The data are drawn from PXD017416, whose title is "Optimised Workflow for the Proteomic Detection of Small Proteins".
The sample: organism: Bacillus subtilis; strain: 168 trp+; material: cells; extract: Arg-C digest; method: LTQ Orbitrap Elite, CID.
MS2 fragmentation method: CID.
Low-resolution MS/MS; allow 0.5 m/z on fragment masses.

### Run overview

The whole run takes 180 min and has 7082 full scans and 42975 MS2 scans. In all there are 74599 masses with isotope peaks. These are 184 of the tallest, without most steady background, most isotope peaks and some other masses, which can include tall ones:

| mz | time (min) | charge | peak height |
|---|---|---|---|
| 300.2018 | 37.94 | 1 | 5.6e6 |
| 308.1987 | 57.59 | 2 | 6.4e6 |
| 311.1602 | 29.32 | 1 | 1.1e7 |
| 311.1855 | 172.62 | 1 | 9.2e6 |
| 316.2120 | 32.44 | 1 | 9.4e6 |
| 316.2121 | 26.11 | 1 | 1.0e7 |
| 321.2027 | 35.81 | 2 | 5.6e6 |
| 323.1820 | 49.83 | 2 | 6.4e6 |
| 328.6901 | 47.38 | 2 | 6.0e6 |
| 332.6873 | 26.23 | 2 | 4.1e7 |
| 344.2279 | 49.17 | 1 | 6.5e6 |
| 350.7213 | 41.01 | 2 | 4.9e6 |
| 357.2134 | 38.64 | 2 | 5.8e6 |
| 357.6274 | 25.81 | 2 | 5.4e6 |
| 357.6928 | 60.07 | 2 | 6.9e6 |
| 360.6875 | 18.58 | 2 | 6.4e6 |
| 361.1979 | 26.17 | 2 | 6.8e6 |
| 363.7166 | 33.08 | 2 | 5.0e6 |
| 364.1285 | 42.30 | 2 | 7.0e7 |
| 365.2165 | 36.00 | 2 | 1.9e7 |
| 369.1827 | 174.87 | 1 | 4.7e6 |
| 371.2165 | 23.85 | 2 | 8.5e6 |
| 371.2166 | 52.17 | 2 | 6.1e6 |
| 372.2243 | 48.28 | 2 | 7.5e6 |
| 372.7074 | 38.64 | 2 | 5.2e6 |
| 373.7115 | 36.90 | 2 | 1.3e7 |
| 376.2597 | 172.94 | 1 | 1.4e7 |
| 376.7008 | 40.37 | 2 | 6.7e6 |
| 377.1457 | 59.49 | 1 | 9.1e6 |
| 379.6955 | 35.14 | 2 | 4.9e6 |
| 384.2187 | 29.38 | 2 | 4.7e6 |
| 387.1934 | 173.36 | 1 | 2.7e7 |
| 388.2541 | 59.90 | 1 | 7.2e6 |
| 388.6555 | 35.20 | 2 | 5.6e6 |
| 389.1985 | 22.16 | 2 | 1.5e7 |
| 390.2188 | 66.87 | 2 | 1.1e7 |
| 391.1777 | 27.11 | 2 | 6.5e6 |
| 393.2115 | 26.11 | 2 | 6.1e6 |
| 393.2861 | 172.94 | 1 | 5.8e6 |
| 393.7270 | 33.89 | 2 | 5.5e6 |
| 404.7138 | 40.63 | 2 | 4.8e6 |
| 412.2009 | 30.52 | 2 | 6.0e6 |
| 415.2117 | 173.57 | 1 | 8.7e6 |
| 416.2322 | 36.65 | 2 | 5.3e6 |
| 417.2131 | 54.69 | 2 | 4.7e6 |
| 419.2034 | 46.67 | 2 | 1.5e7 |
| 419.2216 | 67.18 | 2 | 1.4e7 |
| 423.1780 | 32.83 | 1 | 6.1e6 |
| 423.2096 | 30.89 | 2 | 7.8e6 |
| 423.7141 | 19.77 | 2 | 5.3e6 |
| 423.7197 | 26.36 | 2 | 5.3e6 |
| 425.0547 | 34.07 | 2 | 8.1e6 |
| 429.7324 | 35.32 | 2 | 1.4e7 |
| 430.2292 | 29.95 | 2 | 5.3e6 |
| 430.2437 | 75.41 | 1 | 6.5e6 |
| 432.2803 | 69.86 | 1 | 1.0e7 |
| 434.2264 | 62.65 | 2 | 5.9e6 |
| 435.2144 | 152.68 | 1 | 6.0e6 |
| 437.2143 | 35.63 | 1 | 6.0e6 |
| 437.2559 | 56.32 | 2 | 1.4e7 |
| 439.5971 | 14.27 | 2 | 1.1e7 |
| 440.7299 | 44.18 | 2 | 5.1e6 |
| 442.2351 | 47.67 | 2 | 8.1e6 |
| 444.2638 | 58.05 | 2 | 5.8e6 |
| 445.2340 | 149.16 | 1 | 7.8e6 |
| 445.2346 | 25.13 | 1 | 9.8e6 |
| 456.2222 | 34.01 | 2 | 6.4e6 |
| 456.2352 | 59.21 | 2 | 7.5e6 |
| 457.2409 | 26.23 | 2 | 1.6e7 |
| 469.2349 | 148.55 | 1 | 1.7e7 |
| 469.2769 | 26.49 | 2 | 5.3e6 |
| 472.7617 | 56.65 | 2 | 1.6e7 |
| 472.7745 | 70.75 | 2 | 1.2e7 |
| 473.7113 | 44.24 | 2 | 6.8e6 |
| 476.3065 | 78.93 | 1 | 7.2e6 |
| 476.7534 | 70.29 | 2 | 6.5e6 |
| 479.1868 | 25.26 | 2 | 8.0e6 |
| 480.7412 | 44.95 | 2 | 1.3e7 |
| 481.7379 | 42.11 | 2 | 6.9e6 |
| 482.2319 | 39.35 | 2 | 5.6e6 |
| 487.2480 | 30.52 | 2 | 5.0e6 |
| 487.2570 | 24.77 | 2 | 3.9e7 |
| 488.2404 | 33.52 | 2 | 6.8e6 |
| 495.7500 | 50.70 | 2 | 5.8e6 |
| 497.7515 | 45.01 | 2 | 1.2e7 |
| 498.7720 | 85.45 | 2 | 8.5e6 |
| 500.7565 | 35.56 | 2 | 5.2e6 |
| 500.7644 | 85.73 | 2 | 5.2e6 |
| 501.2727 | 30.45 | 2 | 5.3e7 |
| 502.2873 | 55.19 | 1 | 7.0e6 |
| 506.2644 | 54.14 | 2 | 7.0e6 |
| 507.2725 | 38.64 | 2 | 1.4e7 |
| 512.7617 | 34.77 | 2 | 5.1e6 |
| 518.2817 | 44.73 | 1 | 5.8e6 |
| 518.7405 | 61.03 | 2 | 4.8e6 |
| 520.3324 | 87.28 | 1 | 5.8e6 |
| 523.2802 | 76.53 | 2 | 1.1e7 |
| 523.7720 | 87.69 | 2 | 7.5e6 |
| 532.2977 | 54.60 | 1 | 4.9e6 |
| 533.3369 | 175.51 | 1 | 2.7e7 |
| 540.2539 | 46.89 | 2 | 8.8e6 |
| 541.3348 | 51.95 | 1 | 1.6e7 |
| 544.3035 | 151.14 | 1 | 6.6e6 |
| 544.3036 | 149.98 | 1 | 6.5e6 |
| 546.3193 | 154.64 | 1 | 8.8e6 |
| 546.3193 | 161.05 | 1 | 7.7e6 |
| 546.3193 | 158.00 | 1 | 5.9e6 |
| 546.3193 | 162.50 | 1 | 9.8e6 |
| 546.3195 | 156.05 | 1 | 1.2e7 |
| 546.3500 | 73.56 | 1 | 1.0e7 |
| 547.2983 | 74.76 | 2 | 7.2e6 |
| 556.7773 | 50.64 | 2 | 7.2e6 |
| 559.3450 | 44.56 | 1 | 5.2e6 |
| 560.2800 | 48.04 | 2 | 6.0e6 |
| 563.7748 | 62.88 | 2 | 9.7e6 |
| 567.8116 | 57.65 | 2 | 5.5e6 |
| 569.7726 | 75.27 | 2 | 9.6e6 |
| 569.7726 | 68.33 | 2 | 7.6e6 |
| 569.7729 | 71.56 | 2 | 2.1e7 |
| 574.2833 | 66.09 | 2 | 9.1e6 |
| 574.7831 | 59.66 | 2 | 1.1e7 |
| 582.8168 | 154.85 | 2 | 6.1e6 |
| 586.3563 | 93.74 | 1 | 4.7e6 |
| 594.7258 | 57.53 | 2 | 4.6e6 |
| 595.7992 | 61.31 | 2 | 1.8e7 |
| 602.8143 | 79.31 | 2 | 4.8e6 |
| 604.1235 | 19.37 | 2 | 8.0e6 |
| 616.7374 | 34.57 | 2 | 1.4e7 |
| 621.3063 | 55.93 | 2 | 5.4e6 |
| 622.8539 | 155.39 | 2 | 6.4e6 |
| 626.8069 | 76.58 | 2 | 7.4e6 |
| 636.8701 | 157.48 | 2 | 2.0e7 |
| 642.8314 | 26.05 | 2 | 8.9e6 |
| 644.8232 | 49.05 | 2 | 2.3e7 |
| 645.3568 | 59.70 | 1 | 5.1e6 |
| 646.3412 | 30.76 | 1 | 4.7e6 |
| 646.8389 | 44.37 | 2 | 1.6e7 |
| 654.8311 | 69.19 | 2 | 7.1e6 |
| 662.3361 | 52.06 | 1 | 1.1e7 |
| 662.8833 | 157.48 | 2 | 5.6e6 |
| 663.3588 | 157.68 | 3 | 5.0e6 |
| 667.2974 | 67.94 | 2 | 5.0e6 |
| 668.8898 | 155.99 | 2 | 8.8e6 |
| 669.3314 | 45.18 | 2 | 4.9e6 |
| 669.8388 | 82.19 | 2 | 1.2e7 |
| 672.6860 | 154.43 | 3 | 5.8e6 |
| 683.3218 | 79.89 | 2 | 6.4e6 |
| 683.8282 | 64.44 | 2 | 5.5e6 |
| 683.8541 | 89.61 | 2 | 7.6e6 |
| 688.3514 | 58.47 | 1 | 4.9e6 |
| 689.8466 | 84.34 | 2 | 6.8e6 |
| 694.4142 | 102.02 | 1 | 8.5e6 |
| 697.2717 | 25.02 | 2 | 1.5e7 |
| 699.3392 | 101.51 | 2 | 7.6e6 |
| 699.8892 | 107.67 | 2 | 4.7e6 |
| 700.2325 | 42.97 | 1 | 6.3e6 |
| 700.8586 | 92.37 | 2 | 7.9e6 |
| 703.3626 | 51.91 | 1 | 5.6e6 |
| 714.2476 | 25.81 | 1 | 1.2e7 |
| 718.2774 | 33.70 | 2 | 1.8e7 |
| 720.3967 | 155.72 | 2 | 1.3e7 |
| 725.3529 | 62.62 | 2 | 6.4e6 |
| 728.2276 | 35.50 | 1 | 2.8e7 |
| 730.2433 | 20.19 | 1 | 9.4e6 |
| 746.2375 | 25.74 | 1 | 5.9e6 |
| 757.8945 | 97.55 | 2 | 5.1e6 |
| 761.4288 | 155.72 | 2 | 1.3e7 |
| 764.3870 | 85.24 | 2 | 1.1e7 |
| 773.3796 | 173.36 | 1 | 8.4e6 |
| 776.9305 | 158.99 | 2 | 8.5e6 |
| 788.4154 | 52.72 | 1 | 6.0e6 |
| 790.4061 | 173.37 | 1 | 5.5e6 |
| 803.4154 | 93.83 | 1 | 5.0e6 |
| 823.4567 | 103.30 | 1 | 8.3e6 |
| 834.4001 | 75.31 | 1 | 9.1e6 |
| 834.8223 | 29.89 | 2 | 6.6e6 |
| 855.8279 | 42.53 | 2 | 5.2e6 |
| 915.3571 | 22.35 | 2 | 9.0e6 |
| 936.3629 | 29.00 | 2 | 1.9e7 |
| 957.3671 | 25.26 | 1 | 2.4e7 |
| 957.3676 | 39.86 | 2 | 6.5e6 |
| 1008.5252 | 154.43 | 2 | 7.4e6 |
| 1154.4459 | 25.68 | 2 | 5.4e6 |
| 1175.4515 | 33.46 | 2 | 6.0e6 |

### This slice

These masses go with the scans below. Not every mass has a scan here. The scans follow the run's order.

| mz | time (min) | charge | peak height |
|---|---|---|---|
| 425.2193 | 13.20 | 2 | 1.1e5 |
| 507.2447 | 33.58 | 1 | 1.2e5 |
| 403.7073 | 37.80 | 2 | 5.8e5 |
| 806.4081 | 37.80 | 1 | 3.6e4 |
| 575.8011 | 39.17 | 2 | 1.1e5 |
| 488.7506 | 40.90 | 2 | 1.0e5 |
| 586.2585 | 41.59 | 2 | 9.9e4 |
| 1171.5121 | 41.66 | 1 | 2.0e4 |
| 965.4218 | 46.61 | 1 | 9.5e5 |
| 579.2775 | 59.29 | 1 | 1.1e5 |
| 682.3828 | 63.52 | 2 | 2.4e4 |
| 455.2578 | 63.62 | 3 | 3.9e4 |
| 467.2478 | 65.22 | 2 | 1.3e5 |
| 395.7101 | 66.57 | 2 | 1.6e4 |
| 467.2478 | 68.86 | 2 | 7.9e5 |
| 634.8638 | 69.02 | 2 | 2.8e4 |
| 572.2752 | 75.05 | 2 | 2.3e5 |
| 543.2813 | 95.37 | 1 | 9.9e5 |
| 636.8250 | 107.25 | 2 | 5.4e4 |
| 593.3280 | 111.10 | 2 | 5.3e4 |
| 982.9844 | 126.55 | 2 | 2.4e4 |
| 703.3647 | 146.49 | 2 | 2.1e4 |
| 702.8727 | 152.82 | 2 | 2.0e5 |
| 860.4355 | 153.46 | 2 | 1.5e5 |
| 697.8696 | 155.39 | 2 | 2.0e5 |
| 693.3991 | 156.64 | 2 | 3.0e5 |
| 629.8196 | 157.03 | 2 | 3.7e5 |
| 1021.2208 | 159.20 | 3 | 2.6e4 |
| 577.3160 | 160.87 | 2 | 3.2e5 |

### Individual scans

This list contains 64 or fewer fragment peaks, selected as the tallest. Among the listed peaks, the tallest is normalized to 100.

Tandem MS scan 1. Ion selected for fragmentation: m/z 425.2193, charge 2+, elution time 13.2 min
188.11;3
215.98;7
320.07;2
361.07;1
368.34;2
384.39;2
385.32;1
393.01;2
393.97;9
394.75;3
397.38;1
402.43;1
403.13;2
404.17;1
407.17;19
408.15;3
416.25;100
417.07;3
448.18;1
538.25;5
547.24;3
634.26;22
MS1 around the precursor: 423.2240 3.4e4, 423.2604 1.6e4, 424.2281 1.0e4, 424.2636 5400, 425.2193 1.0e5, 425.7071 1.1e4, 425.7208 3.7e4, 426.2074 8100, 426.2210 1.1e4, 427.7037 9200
Peak identities:
y5 547.24
y6 +S 634.26
y7(2+) +T 368.34
b2 +NT 215.98
a2 188.11
prec-H2O(2+) 416.25
Peptide matches:
  NTSVTAEK (0.99)

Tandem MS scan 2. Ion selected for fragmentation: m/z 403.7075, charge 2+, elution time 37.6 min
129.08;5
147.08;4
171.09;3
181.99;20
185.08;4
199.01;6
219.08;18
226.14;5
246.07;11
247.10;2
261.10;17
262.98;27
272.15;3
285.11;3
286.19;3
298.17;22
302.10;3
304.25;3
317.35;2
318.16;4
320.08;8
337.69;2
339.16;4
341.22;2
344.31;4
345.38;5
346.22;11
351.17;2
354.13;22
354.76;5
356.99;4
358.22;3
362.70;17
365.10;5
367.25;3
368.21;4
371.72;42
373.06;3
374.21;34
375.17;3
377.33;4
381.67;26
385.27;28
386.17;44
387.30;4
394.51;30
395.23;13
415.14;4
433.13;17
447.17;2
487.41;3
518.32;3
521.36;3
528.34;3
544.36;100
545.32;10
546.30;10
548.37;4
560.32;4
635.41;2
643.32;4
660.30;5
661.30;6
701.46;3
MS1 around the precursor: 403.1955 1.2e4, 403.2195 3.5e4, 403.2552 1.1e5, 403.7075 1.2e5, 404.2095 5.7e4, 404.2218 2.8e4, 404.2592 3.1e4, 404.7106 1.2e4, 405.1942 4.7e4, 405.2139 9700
Peak identities:
y1 +K 147.08
y2 +N 261.10
y3 +L 374.21
y5 +GI 544.36
y6(2+) +M(+15.99) 346.22
b2 +DM(+15.99) 262.98
b3 +G 320.08
b4 +I 433.13
b5 +L 546.30
b6 +N 660.30
y1-H2O 129.08
b3-H2O 302.10
b4-H2O 415.14
b6-NH3 643.32
prec-H2O(2+) 394.51
y3 M+1 375.17
y5 M+1 545.32
Peptide matches:
  DM(+15.99)GILNK (0.99)

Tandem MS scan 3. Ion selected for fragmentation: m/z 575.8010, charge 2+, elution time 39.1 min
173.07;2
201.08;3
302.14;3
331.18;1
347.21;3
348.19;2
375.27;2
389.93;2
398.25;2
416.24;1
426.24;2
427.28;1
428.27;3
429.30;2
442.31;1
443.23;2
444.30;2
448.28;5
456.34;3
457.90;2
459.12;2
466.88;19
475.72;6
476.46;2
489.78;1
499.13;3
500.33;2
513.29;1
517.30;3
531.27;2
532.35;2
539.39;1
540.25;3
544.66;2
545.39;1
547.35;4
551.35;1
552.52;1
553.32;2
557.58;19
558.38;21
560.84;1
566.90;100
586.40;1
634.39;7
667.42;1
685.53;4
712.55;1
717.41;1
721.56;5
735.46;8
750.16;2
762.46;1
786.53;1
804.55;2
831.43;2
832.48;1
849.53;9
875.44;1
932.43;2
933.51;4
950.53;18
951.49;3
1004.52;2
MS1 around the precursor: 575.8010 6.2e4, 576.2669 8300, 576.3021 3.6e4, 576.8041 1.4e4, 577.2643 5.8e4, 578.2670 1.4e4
Relative to scan 1, this peptide measures about 301.16 Da heavier. Recurring here: scan 1's y5 and y6. Moved by the same mass: that scan's b2 to 517.30 (b5 here).
Peak identities:
y3 +AEK 347.21
y4 +T 448.28
y5 +V 547.35
y6 +S 634.39
y7 +T 735.46
y8 +N 849.53
y9 +T 950.53
y9(2+) 475.72
y10(2+) +L 532.35
b2 +SL 201.08
b3 +T 302.14
b5 +NT 517.30
y9-H2O 932.43
y9-NH3 933.51
y9-H2O(2+) 466.88
b7-H2O 685.53
a2 173.07
prec-H2O(2+) 566.90
y9 M+1 951.49
Peptide matches:
  SLTNTSVTAEK (0.99)

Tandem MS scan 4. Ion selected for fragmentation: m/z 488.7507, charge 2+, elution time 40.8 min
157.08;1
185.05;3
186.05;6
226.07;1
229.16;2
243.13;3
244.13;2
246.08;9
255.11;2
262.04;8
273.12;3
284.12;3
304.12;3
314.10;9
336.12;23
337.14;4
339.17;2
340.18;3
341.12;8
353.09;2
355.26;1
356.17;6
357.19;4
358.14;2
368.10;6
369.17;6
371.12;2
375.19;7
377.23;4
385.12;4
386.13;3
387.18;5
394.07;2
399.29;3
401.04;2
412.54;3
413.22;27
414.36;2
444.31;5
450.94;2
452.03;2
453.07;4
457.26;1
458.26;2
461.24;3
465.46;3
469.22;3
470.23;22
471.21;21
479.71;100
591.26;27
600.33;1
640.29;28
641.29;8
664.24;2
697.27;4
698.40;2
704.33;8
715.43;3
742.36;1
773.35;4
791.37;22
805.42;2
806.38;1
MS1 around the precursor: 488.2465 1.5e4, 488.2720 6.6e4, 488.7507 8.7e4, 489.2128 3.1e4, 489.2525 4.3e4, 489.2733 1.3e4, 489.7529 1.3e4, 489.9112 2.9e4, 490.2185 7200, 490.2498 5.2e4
Peak identities:
y2 +DK 262.04
y3 +D 377.23
y4(2+) +I 246.08
y5 +T 591.26
y6 +I 704.33
y7 +S 791.37
b2 +AN 186.05
b3 +S 273.12
b4 +I 386.13
b6 +TI 600.33
b7 +D 715.43
y7-H2O 773.35
b4-H2O 368.10
b4-NH3 369.17
b5-H2O 469.22
b5-NH3 470.23
b7-H2O 697.27
prec-H2O(2+) 479.71
Peptide matches:
  ANSITIDDK (0.99)

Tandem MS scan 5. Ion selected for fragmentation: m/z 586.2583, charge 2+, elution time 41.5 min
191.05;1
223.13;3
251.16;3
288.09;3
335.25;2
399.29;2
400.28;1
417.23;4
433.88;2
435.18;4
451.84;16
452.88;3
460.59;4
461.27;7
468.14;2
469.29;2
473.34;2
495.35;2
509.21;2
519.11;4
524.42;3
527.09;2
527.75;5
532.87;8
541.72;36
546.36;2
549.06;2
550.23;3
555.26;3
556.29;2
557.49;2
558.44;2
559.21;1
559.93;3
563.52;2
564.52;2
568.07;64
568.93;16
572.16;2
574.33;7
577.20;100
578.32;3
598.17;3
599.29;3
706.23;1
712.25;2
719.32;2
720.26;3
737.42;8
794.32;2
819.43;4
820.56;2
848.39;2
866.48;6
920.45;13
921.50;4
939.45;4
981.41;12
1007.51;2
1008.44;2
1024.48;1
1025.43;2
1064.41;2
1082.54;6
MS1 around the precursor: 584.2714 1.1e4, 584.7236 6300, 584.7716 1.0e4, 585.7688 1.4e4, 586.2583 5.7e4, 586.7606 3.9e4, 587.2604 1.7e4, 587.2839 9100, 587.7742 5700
Peak identities:
y4 435.18
y6 +NY 712.25
b6 574.33
b7 +Y 737.42
b8 +E 866.48
b9 +D 981.41
b10 +T 1082.54
y3-H2O 288.09
y4-H2O 417.23
y9-H2O 939.45
b7-H2O 719.32
a6 546.36
prec-H2O(2+) 577.20
Peptide matches:
  ITGTSNYEDTA (0.99)

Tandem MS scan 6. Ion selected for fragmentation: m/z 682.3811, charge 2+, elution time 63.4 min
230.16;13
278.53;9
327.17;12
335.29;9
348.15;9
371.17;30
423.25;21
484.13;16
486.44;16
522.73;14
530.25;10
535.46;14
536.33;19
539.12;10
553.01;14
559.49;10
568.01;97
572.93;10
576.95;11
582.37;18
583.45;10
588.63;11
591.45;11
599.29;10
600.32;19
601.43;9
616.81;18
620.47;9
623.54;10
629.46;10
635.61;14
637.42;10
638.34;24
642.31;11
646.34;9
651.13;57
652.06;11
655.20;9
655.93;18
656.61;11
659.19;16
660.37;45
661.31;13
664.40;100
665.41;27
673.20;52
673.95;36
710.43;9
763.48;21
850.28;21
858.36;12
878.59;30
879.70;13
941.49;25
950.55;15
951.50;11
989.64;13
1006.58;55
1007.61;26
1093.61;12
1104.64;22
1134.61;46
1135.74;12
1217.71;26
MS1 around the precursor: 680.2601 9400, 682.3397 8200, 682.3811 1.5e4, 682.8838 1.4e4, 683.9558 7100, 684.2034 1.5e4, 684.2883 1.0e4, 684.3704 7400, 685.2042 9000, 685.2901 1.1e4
Peak identities:
y3 +YLK 423.25
y4 +L 536.33
y6 +QV 763.48
y7 +D 878.59
y8 +Q 1006.58
y9 +K 1134.61
y9(2+) 568.01
b2 +TQ 230.16
b8 941.49
b9 +Y 1104.64
b10 +L 1217.71
prec-H2O(2+) 673.20
y7 M+1 879.70
y8 M+1 1007.61
y9 M+1 1135.74
Peptide matches:
  TQKQDQVLYLK (0.99)

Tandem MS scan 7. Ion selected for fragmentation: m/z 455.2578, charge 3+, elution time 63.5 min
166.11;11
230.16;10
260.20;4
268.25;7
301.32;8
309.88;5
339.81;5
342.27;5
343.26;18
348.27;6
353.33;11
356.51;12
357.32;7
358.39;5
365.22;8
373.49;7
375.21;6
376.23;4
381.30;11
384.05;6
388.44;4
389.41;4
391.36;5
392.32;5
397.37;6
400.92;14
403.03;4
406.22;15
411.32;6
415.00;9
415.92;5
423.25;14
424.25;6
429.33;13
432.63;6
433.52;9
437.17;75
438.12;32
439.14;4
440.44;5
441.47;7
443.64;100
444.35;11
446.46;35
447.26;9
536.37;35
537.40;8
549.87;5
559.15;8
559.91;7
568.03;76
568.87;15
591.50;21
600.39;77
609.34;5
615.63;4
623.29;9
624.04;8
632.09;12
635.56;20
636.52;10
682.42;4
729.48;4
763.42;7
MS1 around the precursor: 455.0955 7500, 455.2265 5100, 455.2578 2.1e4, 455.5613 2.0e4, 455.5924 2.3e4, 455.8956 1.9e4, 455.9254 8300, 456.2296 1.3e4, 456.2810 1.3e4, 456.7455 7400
Same neutral mass as scan 6, at another charge and at about the same time. The peaks in common include that scan's b2, y3, y4, y6 and y9(2+).
Peak identities:
y2 +LK 260.20
y3 +Y 423.25
y4 +L 536.37
y5 +V 635.56
y6 +Q 763.42
y9(2+) +KQD 568.03
y10(2+) +Q 632.09
b2 +TQ 230.16
b5(2+) +KQD 301.32
b6 +Q 729.48
b6(2+) 365.22
b7(2+) +V 415.00
b10(2+) +LYL 609.34
b10-H2O(2+) 600.39
y4 M+1 537.40
y5 M+1 636.52
Peptide matches:
  TQKQDQVLYLK (0.99)

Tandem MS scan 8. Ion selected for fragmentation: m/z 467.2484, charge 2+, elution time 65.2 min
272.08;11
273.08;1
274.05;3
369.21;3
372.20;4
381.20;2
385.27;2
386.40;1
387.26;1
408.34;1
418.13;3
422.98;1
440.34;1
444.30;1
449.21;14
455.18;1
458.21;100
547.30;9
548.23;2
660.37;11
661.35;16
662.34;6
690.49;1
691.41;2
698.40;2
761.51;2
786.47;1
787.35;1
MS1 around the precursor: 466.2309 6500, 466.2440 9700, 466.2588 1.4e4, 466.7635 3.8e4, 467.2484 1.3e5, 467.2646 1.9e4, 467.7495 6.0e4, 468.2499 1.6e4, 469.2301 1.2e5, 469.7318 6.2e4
Peak identities:
y4 418.13
y5 +E 547.30
y6 +L 660.37
y7(2+) +T 381.20
b3 +DGT 274.05
b8 787.35
y7-H2O(2+) 372.20
b4-H2O 369.21
b7-H2O 698.40
prec-H2O(2+) 458.21
y5 M+1 548.23
Peptide matches:
  DGTLESLAK (0.99)

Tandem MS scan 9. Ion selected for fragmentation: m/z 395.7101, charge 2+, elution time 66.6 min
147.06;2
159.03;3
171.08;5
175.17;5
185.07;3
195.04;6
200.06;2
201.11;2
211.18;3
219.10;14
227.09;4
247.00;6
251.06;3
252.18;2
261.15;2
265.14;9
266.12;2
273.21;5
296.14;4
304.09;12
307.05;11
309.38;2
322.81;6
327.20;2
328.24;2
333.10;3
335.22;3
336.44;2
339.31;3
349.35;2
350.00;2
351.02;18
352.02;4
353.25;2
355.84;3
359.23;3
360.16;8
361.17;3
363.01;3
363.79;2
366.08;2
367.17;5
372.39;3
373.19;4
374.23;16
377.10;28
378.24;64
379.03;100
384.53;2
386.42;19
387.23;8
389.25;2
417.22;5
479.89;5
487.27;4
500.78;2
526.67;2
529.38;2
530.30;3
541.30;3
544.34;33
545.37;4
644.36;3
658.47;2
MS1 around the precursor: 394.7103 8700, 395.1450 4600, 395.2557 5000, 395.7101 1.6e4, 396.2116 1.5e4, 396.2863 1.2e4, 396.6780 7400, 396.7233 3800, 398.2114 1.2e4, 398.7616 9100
Compared with scan 2, this peptide measures about 15.99 Da lighter. The peaks in common include that scan's y1, y2, y3 and y5. Shifted by that mass: scan 2's b2 to 247.00, b3 to 304.09, b4 to 417.22, b5 to 530.30, b6 to 644.36.
Peak identities:
y1 +K 147.06
y2 +N 261.15
y3 +L 374.23
y4 +I 487.27
y5 +G 544.34
b2 +DM 247.00
b3 +G 304.09
b4 +I 417.22
b5 +L 530.30
b6 +N 644.36
a2 219.10
y5 M+1 545.37
Peptide matches:
  DMGILNK (0.95)

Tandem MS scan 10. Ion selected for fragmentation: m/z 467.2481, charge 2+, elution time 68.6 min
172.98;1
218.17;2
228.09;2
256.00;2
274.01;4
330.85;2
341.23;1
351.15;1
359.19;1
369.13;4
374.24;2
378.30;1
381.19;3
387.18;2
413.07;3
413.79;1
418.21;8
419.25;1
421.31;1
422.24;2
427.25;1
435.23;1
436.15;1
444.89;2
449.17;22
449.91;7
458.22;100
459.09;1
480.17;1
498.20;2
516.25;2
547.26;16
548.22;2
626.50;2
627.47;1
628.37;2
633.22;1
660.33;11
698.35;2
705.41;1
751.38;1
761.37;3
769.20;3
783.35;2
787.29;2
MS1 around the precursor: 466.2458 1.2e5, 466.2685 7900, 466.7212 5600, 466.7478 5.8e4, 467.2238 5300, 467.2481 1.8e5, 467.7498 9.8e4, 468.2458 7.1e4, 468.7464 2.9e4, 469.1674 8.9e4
The same precursor as scan 8, but 3 min later. Shared peaks include that scan's b3, y4, y5, y6 and y7(2+).
Peak identities:
y4 418.21
y5 +E 547.26
y6 +L 660.33
y7 +T 761.37
y7(2+) 381.19
b3 +DGT 274.01
b4 +L 387.18
b4-H2O 369.13
b5-H2O 498.20
b7-H2O 698.35
b8-H2O 769.20
prec-H2O(2+) 458.22
y4 M+1 419.25
y5 M+1 548.22
Peptide matches:
  DGTLESLAK (0.99)

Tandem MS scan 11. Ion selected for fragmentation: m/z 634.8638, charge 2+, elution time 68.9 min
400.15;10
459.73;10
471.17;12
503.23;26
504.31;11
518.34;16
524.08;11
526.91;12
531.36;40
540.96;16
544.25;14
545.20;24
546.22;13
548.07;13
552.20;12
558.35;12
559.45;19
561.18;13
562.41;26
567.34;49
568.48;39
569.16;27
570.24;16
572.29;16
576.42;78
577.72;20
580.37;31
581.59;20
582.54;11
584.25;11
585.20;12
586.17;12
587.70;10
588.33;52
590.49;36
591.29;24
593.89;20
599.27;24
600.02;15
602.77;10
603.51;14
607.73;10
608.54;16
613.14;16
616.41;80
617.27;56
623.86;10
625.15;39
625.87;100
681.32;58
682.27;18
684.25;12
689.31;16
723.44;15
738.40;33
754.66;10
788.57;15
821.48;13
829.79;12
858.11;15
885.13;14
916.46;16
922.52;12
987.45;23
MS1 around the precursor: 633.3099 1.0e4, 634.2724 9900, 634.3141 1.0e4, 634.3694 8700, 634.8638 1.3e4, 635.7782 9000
Peak identities:
y6 531.36
y7 +G 588.33
y8 +T 689.31
y9 +V 788.57
y10 +K 916.46
y11 +A 987.45
b6 580.37
b7 +T 681.32
b8 +G 738.40
b10 +PS 922.52
b13(2+) +TGA 576.42
b6-H2O 562.41
prec-H2O(2+) 625.87
b7 M+1 682.27
Peptide matches:
  APIAKVTGPSTGAV (0.99)

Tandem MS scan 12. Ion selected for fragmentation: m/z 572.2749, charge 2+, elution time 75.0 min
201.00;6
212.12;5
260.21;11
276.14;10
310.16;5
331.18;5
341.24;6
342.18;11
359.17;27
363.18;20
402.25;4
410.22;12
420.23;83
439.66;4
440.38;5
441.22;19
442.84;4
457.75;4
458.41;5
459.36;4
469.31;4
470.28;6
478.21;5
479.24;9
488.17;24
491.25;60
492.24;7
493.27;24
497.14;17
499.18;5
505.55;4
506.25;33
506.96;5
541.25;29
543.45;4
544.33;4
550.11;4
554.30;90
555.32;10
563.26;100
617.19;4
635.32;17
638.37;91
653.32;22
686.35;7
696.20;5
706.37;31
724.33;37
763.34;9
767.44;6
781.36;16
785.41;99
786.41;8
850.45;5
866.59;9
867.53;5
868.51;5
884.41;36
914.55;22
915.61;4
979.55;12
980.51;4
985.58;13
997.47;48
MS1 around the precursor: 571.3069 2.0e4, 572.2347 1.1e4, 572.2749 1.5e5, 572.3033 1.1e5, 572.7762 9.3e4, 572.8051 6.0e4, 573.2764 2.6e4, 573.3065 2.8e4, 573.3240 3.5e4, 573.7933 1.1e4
Peak identities:
y2 +TR 276.14
y3 +S 363.18
y4 +G 420.23
y5 +A 491.25
y6 +F 638.37
y7 +F 785.41
y8 +E 914.55
y8(2+) 457.75
y9 +A 985.58
y9(2+) 493.27
b4 359.17
b5 +F 506.25
b6 +F 653.32
b7 +A 724.33
b8 +G 781.36
y4-H2O 402.25
y7-H2O 767.44
b3-H2O 212.12
b4-H2O 341.24
b4-NH3 342.18
b5-H2O 488.17
b6-H2O 635.32
b7-H2O 706.37
b8-H2O 763.34
b9-H2O 850.45
a4 331.18
a5 478.21
prec-H2O(2+) 563.26
y5 M+1 492.24
y7 M+1 786.41
y8 M+1 915.61
Peptide matches:
  GTAEFFAGSTR (0.99)

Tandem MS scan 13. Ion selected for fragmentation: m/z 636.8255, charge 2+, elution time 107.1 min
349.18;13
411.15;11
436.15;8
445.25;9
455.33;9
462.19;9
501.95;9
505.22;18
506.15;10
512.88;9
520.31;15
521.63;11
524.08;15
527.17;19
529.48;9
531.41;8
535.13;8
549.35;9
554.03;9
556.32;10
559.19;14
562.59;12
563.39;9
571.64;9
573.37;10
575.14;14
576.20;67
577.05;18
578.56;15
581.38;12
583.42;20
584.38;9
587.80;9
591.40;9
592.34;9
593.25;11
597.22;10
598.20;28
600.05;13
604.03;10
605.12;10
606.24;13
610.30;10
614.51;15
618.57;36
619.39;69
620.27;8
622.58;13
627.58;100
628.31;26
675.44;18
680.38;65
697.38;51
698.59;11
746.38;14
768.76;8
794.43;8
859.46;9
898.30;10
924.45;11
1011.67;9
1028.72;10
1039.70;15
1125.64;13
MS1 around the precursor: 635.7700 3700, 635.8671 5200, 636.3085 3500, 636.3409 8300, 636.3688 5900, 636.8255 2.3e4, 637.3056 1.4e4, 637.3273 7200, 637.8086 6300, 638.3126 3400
Peak identities:
y3 +SNE 349.18
y4 +L 462.19
y5 +N 576.20
y6 +V 675.44
y7 +A 746.38
y8 +L 859.46
b5 527.17
b6 +A 598.20
b7 +V 697.38
b9 +NL 924.45
b10 +S 1011.67
b11 +N 1125.64
y5-NH3 559.19
b6-NH3 581.38
b7-NH3 680.38
b8-NH3 794.43
prec-H2O(2+) 627.58
y5 M+1 577.05
Peptide matches:
  AIDNLAVNLSNE (0.99)

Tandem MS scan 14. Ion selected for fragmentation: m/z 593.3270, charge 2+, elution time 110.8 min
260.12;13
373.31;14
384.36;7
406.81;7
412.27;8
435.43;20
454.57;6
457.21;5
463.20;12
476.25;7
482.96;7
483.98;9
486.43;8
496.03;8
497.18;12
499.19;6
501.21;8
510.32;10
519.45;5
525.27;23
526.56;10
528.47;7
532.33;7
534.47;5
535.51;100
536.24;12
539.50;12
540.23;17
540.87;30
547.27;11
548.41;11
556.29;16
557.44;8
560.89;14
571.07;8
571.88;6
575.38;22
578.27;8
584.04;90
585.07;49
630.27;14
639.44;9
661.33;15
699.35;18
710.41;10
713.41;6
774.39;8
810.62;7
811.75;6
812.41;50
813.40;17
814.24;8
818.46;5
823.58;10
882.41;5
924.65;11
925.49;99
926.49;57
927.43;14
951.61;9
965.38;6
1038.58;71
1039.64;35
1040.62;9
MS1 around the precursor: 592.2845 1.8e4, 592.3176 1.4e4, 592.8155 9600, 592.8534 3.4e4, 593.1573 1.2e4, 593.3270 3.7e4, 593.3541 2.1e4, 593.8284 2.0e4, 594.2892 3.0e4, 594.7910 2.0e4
Peak identities:
y4 476.25
y5 +A 547.27
y6 +N 661.33
y7 +I 774.39
b4 412.27
b5 +I 525.27
b6 +N 639.44
b7 +A 710.41
b8 +L 823.58
b9 +Q 951.61
a4 384.36
prec-H2O(2+) 584.04
Peptide matches:
  VQAIINALQES (0.80)

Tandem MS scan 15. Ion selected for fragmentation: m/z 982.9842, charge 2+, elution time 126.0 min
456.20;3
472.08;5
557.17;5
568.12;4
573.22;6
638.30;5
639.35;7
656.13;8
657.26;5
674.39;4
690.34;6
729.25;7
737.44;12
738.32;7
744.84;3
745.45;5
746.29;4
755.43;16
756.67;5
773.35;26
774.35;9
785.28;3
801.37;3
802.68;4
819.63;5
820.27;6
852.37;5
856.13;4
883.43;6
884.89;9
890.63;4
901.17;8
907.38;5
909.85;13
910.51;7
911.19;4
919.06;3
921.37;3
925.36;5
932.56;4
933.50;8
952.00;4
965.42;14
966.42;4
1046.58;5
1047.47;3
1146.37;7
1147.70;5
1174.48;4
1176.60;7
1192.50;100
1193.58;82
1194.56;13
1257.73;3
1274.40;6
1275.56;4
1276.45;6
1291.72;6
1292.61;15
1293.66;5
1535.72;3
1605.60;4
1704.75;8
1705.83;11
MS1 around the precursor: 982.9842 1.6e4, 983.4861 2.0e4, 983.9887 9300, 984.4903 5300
Peak identities:
y6 690.34
y10 1192.50
y11 +V 1291.72
y16(2+) 933.50
b6 674.39
b7 +V 773.35
b10 +PIY 1146.37
b14 1605.60
b15 +V 1704.75
b16(2+) +N 909.85
y7-H2O 801.37
y10-H2O 1174.48
b6-H2O 656.13
b7-H2O 755.43
b8-H2O 852.37
a7 745.45
b9-H2O or y8-NH3 965.42
b7 M+1 774.35
y10 M+1 1193.58
Peptide matches:
  VTTEGWVPIYEKDSVNQ (0.99)

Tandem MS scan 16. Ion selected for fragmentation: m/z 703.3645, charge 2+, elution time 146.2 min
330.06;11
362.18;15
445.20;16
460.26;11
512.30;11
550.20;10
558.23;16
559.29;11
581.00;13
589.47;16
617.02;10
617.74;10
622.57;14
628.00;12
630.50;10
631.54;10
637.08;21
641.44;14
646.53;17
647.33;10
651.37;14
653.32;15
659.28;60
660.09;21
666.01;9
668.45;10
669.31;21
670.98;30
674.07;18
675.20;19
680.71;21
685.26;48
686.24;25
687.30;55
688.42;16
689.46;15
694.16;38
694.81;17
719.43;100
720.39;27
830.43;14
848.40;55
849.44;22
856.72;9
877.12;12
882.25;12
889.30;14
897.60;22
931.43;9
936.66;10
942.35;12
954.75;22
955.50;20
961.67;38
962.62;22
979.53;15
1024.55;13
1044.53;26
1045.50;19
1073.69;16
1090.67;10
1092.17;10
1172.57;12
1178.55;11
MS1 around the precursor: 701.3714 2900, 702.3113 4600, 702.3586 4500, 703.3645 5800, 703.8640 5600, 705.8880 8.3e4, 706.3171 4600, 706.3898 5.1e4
Peak identities:
y3 +QSK 362.18
y6 +PFI 719.43
y7 +E 848.40
y8 +L 961.67
y9 +E 1090.67
y10(2+) +S 589.47
b4 445.20
b5 +L 558.23
b6 +E 687.30
b8 +PF 931.43
b9 +I 1044.53
b10 +Q 1172.57
y7-H2O 830.43
b6-H2O 669.31
prec-H2O(2+) 694.16
b6 M+1 688.42
y6 M+1 720.39
y7 M+1 849.44
y8 M+1 962.62
b9 M+1 1045.50
Peptide matches:
  N(+0.98)LSELEPFIQSK (0.95)

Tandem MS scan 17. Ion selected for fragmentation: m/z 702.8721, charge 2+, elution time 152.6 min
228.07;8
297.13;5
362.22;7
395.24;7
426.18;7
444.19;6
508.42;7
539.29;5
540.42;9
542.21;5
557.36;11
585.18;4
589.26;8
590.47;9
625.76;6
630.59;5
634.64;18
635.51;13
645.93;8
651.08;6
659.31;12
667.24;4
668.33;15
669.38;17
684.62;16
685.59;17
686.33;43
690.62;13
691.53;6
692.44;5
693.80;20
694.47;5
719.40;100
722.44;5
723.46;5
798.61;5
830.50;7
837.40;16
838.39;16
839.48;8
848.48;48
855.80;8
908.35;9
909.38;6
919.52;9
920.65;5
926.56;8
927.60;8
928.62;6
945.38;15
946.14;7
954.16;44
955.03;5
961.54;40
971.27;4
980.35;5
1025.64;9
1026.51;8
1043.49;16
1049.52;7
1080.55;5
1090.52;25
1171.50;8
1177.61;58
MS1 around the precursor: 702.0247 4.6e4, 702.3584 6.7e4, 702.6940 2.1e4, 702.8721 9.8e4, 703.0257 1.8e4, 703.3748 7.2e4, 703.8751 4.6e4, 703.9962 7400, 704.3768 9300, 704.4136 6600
Relative to scan 16, this peptide measures about 0.98 Da lighter. Shared peaks include scan 16's y3, y6, y7, y8, y9 and y10(2+).
Peak identities:
y3 +QSK 362.22
y6 +PFI 719.40
y7 +E 848.48
y8 +L 961.54
y9 +E 1090.52
y10 +S 1177.61
y10(2+) 589.26
y11(2+) +L 645.93
b2 +NL 228.07
b4 +SE 444.19
b5 +L 557.36
b6 +E 686.33
b9 +PFI 1043.49
b10 +Q 1171.50
y7-H2O 830.50
b3-H2O 297.13
b4-H2O 426.18
b5-H2O 539.29
b6-H2O 668.33
b6-NH3 669.38
prec-H2O(2+) 693.80
Peptide matches:
  NLSELEPFIQSK (0.99)

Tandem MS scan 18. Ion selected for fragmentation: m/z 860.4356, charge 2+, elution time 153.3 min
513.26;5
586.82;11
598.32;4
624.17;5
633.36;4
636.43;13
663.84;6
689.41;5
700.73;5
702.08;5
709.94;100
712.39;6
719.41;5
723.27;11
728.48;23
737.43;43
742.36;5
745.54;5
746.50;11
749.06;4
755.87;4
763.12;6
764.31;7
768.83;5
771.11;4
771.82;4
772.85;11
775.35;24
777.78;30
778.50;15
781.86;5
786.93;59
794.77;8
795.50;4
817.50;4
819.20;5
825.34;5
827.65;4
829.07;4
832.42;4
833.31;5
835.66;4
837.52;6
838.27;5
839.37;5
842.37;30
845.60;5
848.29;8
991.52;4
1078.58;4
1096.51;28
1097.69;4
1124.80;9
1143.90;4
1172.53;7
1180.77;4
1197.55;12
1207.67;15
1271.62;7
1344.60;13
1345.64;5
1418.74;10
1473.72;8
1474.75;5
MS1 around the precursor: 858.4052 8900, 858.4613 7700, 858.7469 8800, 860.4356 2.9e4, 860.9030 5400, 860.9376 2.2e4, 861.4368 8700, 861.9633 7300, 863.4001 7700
Peak identities:
y5 624.17
y6 +V 723.27
y11 1207.67
y13 +PN 1418.74
y13(2+) 709.94
y14(2+) +M 775.35
b5 513.26
b8 +PKT 839.37
b11 +GTV 1096.51
b12 +T 1197.55
b13 +F 1344.60
b14 +E 1473.72
b14(2+) 737.43
b15(2+) +V 786.93
b11-H2O 1078.58
b14-H2O(2+) 728.48
b11 M+1 1097.69
b13 M+1 1345.64
b14 M+1 1474.75
Peptide matches:
  GLMPNPKTGTVTFEVE (0.99)

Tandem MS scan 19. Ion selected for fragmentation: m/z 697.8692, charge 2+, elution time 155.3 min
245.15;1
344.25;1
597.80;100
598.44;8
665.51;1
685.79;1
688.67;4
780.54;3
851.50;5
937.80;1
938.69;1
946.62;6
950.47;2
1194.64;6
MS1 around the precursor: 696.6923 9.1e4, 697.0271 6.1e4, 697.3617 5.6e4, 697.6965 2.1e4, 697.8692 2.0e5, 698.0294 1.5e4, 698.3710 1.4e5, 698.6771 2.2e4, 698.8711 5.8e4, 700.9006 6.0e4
Peak identities:
y5 665.51
y6 +D 780.54
y7 +A 851.50
y8 +V 950.47
y10 +PF 1194.64
y10(2+) 597.80
Peptide matches:
  TVPFVADDYLVR (0.90)

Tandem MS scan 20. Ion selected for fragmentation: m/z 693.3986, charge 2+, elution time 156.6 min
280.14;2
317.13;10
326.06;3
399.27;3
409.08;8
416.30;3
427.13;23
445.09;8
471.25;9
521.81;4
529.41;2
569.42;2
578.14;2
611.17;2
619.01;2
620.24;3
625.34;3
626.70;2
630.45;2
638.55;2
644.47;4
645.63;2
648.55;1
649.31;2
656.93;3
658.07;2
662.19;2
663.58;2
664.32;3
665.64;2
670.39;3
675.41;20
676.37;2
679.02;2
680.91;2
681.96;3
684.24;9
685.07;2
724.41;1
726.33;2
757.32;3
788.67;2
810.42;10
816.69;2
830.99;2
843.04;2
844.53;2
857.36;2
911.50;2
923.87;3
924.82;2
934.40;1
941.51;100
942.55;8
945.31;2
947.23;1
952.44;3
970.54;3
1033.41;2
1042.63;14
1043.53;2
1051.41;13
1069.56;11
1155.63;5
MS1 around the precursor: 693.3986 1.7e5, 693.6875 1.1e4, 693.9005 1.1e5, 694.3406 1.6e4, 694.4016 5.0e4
Peak identities:
y3 +GKI 317.13
y4 +V 416.30
y5 +L 529.41
y6 +D 644.47
y7 +L 757.32
y8 +S 844.53
y9 +P 941.51
y9(2+) 471.25
y10 +T 1042.63
y10(2+) 521.81
y11 +L 1155.63
b4 445.09
b8 857.36
b9 +L 970.54
b10 +V 1069.56
y4-NH3 399.27
b3-H2O 326.06
b4-H2O 427.13
b9-H2O 952.44
b10-H2O 1051.41
prec-H2O(2+) 684.24
y6 M+1 645.63
y9 M+1 942.55
y10 M+1 1043.53
Peptide matches:
  ETLTPSLDLVGKI (0.99)

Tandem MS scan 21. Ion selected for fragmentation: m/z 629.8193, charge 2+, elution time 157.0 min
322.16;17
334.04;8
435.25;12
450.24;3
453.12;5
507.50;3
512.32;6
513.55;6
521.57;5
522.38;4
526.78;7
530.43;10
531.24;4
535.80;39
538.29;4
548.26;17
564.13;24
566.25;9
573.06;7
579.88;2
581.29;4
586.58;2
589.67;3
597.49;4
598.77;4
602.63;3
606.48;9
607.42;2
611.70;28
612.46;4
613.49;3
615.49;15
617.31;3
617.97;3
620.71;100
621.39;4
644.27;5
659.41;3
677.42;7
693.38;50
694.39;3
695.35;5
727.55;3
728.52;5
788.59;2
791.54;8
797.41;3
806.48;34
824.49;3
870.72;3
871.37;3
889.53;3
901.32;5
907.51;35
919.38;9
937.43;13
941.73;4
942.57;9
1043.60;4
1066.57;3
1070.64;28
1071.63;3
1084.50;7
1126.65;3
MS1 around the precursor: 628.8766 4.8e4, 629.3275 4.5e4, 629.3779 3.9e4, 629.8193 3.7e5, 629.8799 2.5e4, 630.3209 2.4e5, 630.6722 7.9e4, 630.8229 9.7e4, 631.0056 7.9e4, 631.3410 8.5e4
Peak identities:
y2 +FR 322.16
y3 +L 435.25
y4 +E 564.13
y5 +E 693.38
y6 +L 806.48
y7 +T 907.51
y8 +Y 1070.64
y8(2+) 535.80
b4 453.12
b5 +L 566.25
b6 +E 695.35
b7 +E 824.49
b8 +L 937.43
b9 +F 1084.50
y7-H2O 889.53
b3-H2O 334.04
b5-H2O 548.26
b8-H2O 919.38
b9-H2O 1066.57
a5 538.29
prec-H2O(2+) 620.71
y5 M+1 694.39
y8 M+1 1071.63
Peptide matches:
  STYTLEELFR (0.99)

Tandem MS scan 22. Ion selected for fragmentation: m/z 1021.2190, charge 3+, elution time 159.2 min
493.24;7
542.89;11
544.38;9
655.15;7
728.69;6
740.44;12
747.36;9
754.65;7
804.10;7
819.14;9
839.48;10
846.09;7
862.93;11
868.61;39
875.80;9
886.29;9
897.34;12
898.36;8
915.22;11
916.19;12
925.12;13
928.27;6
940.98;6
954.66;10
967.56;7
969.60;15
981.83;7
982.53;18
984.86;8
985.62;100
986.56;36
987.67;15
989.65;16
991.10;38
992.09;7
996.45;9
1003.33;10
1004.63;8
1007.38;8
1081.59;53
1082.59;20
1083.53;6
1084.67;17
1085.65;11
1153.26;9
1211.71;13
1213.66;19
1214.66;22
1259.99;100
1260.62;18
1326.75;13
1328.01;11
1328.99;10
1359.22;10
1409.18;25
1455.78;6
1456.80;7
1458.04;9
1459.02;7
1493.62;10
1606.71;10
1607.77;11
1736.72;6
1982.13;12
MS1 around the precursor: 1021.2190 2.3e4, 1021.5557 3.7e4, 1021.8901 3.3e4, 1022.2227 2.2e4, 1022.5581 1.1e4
Peak identities:
y9 985.62
y9(2+) 493.24
y10 +V 1084.67
y11 +E 1213.66
y12 +I 1326.75
y13 +E 1455.78
y13(2+) 728.69
y18(2+) 991.10
y23(2+) 1259.99
y25(3+) +SH 915.22
y26(3+) +Y 969.60
b5 544.38
b7 +PV 740.44
b9 +EI 982.53
b10 +V 1081.59
b14 1493.62
b14(2+) 747.36
b15 +I 1606.71
b15(2+) 804.10
b16(2+) +E 868.61
b17(2+) +I 925.12
b18(2+) +E 989.65
b25(2+) 1359.22
b26(2+) +V 1409.18
y9-H2O 967.56
b17-H2O(2+) 916.19
y10(2+) or y15(3+) 542.89
y9 M+1 986.56
b10 M+1 1082.59
y10 M+1 1085.65
b15 M+1 1607.77
Peptide matches:
  VGYSHPVEIVPEEGIEIEVPSQTKVVVK (0.99)

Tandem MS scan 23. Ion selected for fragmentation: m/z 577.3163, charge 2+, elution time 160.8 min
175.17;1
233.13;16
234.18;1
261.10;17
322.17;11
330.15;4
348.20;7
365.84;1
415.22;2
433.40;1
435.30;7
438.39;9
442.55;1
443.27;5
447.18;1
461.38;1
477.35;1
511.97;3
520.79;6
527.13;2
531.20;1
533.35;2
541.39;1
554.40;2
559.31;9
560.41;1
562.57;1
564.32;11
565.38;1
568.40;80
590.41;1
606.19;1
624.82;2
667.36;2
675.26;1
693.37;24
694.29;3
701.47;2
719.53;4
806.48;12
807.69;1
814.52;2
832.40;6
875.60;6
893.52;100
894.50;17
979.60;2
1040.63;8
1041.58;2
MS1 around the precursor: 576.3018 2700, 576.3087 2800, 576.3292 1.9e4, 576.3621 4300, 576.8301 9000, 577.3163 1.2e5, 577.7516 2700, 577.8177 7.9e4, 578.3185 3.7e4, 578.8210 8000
Peak identities:
y1 +R 175.17
y2 +F 322.17
y3 +L 435.30
y4 +E 564.32
y5 +E 693.37
y6 +L 806.48
y7 +S 893.52
y8 +F 1040.63
y8(2+) 520.79
b2 +IF 261.10
b3 +S 348.20
b6 +LEE 719.53
b7 +L 832.40
y7-H2O 875.60
y7-H2O(2+) 438.39
y8-H2O(2+) 511.97
b3-H2O 330.15
b4-H2O 443.27
a2 233.13
prec-H2O(2+) 568.40
y4 M+1 565.38
y5 M+1 694.29
y7 M+1 894.50
y8 M+1 1041.58
Peptide matches:
  IFSLEELFR (0.99)

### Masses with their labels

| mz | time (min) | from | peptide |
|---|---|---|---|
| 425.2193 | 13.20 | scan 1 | NTSVTAEK |
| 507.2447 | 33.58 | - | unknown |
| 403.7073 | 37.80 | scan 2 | DM(+15.99)GILNK |
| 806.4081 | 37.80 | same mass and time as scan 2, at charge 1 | DM(+15.99)GILNK |
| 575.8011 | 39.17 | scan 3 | SLTNTSVTAEK |
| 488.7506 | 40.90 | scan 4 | ANSITIDDK |
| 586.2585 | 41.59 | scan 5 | ITGTSNYEDTA |
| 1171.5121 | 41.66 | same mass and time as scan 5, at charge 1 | ITGTSNYEDTA |
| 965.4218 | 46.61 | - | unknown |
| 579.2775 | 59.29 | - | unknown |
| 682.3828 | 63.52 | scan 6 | TQKQDQVLYLK |
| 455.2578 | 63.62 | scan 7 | TQKQDQVLYLK |
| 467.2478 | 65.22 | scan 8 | DGTLESLAK |
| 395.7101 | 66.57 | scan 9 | DMGILNK |
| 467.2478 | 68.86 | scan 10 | DGTLESLAK |
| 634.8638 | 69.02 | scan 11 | APIAKVTGPSTGAV |
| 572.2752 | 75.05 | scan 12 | GTAEFFAGSTR |
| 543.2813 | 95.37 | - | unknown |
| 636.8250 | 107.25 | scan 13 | AIDNLAVNLSNE |
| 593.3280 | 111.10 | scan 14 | VQAIINALQES (uncertain) |
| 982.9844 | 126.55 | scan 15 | VTTEGWVPIYEKDSVNQ |
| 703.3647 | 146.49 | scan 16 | N(+0.98)LSELEPFIQSK |
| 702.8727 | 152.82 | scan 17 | NLSELEPFIQSK |
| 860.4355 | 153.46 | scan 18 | GLMPNPKTGTVTFEVE |
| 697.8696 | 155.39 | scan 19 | TVPFVADDYLVR |
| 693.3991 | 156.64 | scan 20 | ETLTPSLDLVGKI |
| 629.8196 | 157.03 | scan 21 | STYTLEELFR |
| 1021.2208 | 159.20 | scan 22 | VGYSHPVEIVPEEGIEIEVPSQTKVVVK |
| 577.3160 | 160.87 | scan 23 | IFSLEELFR |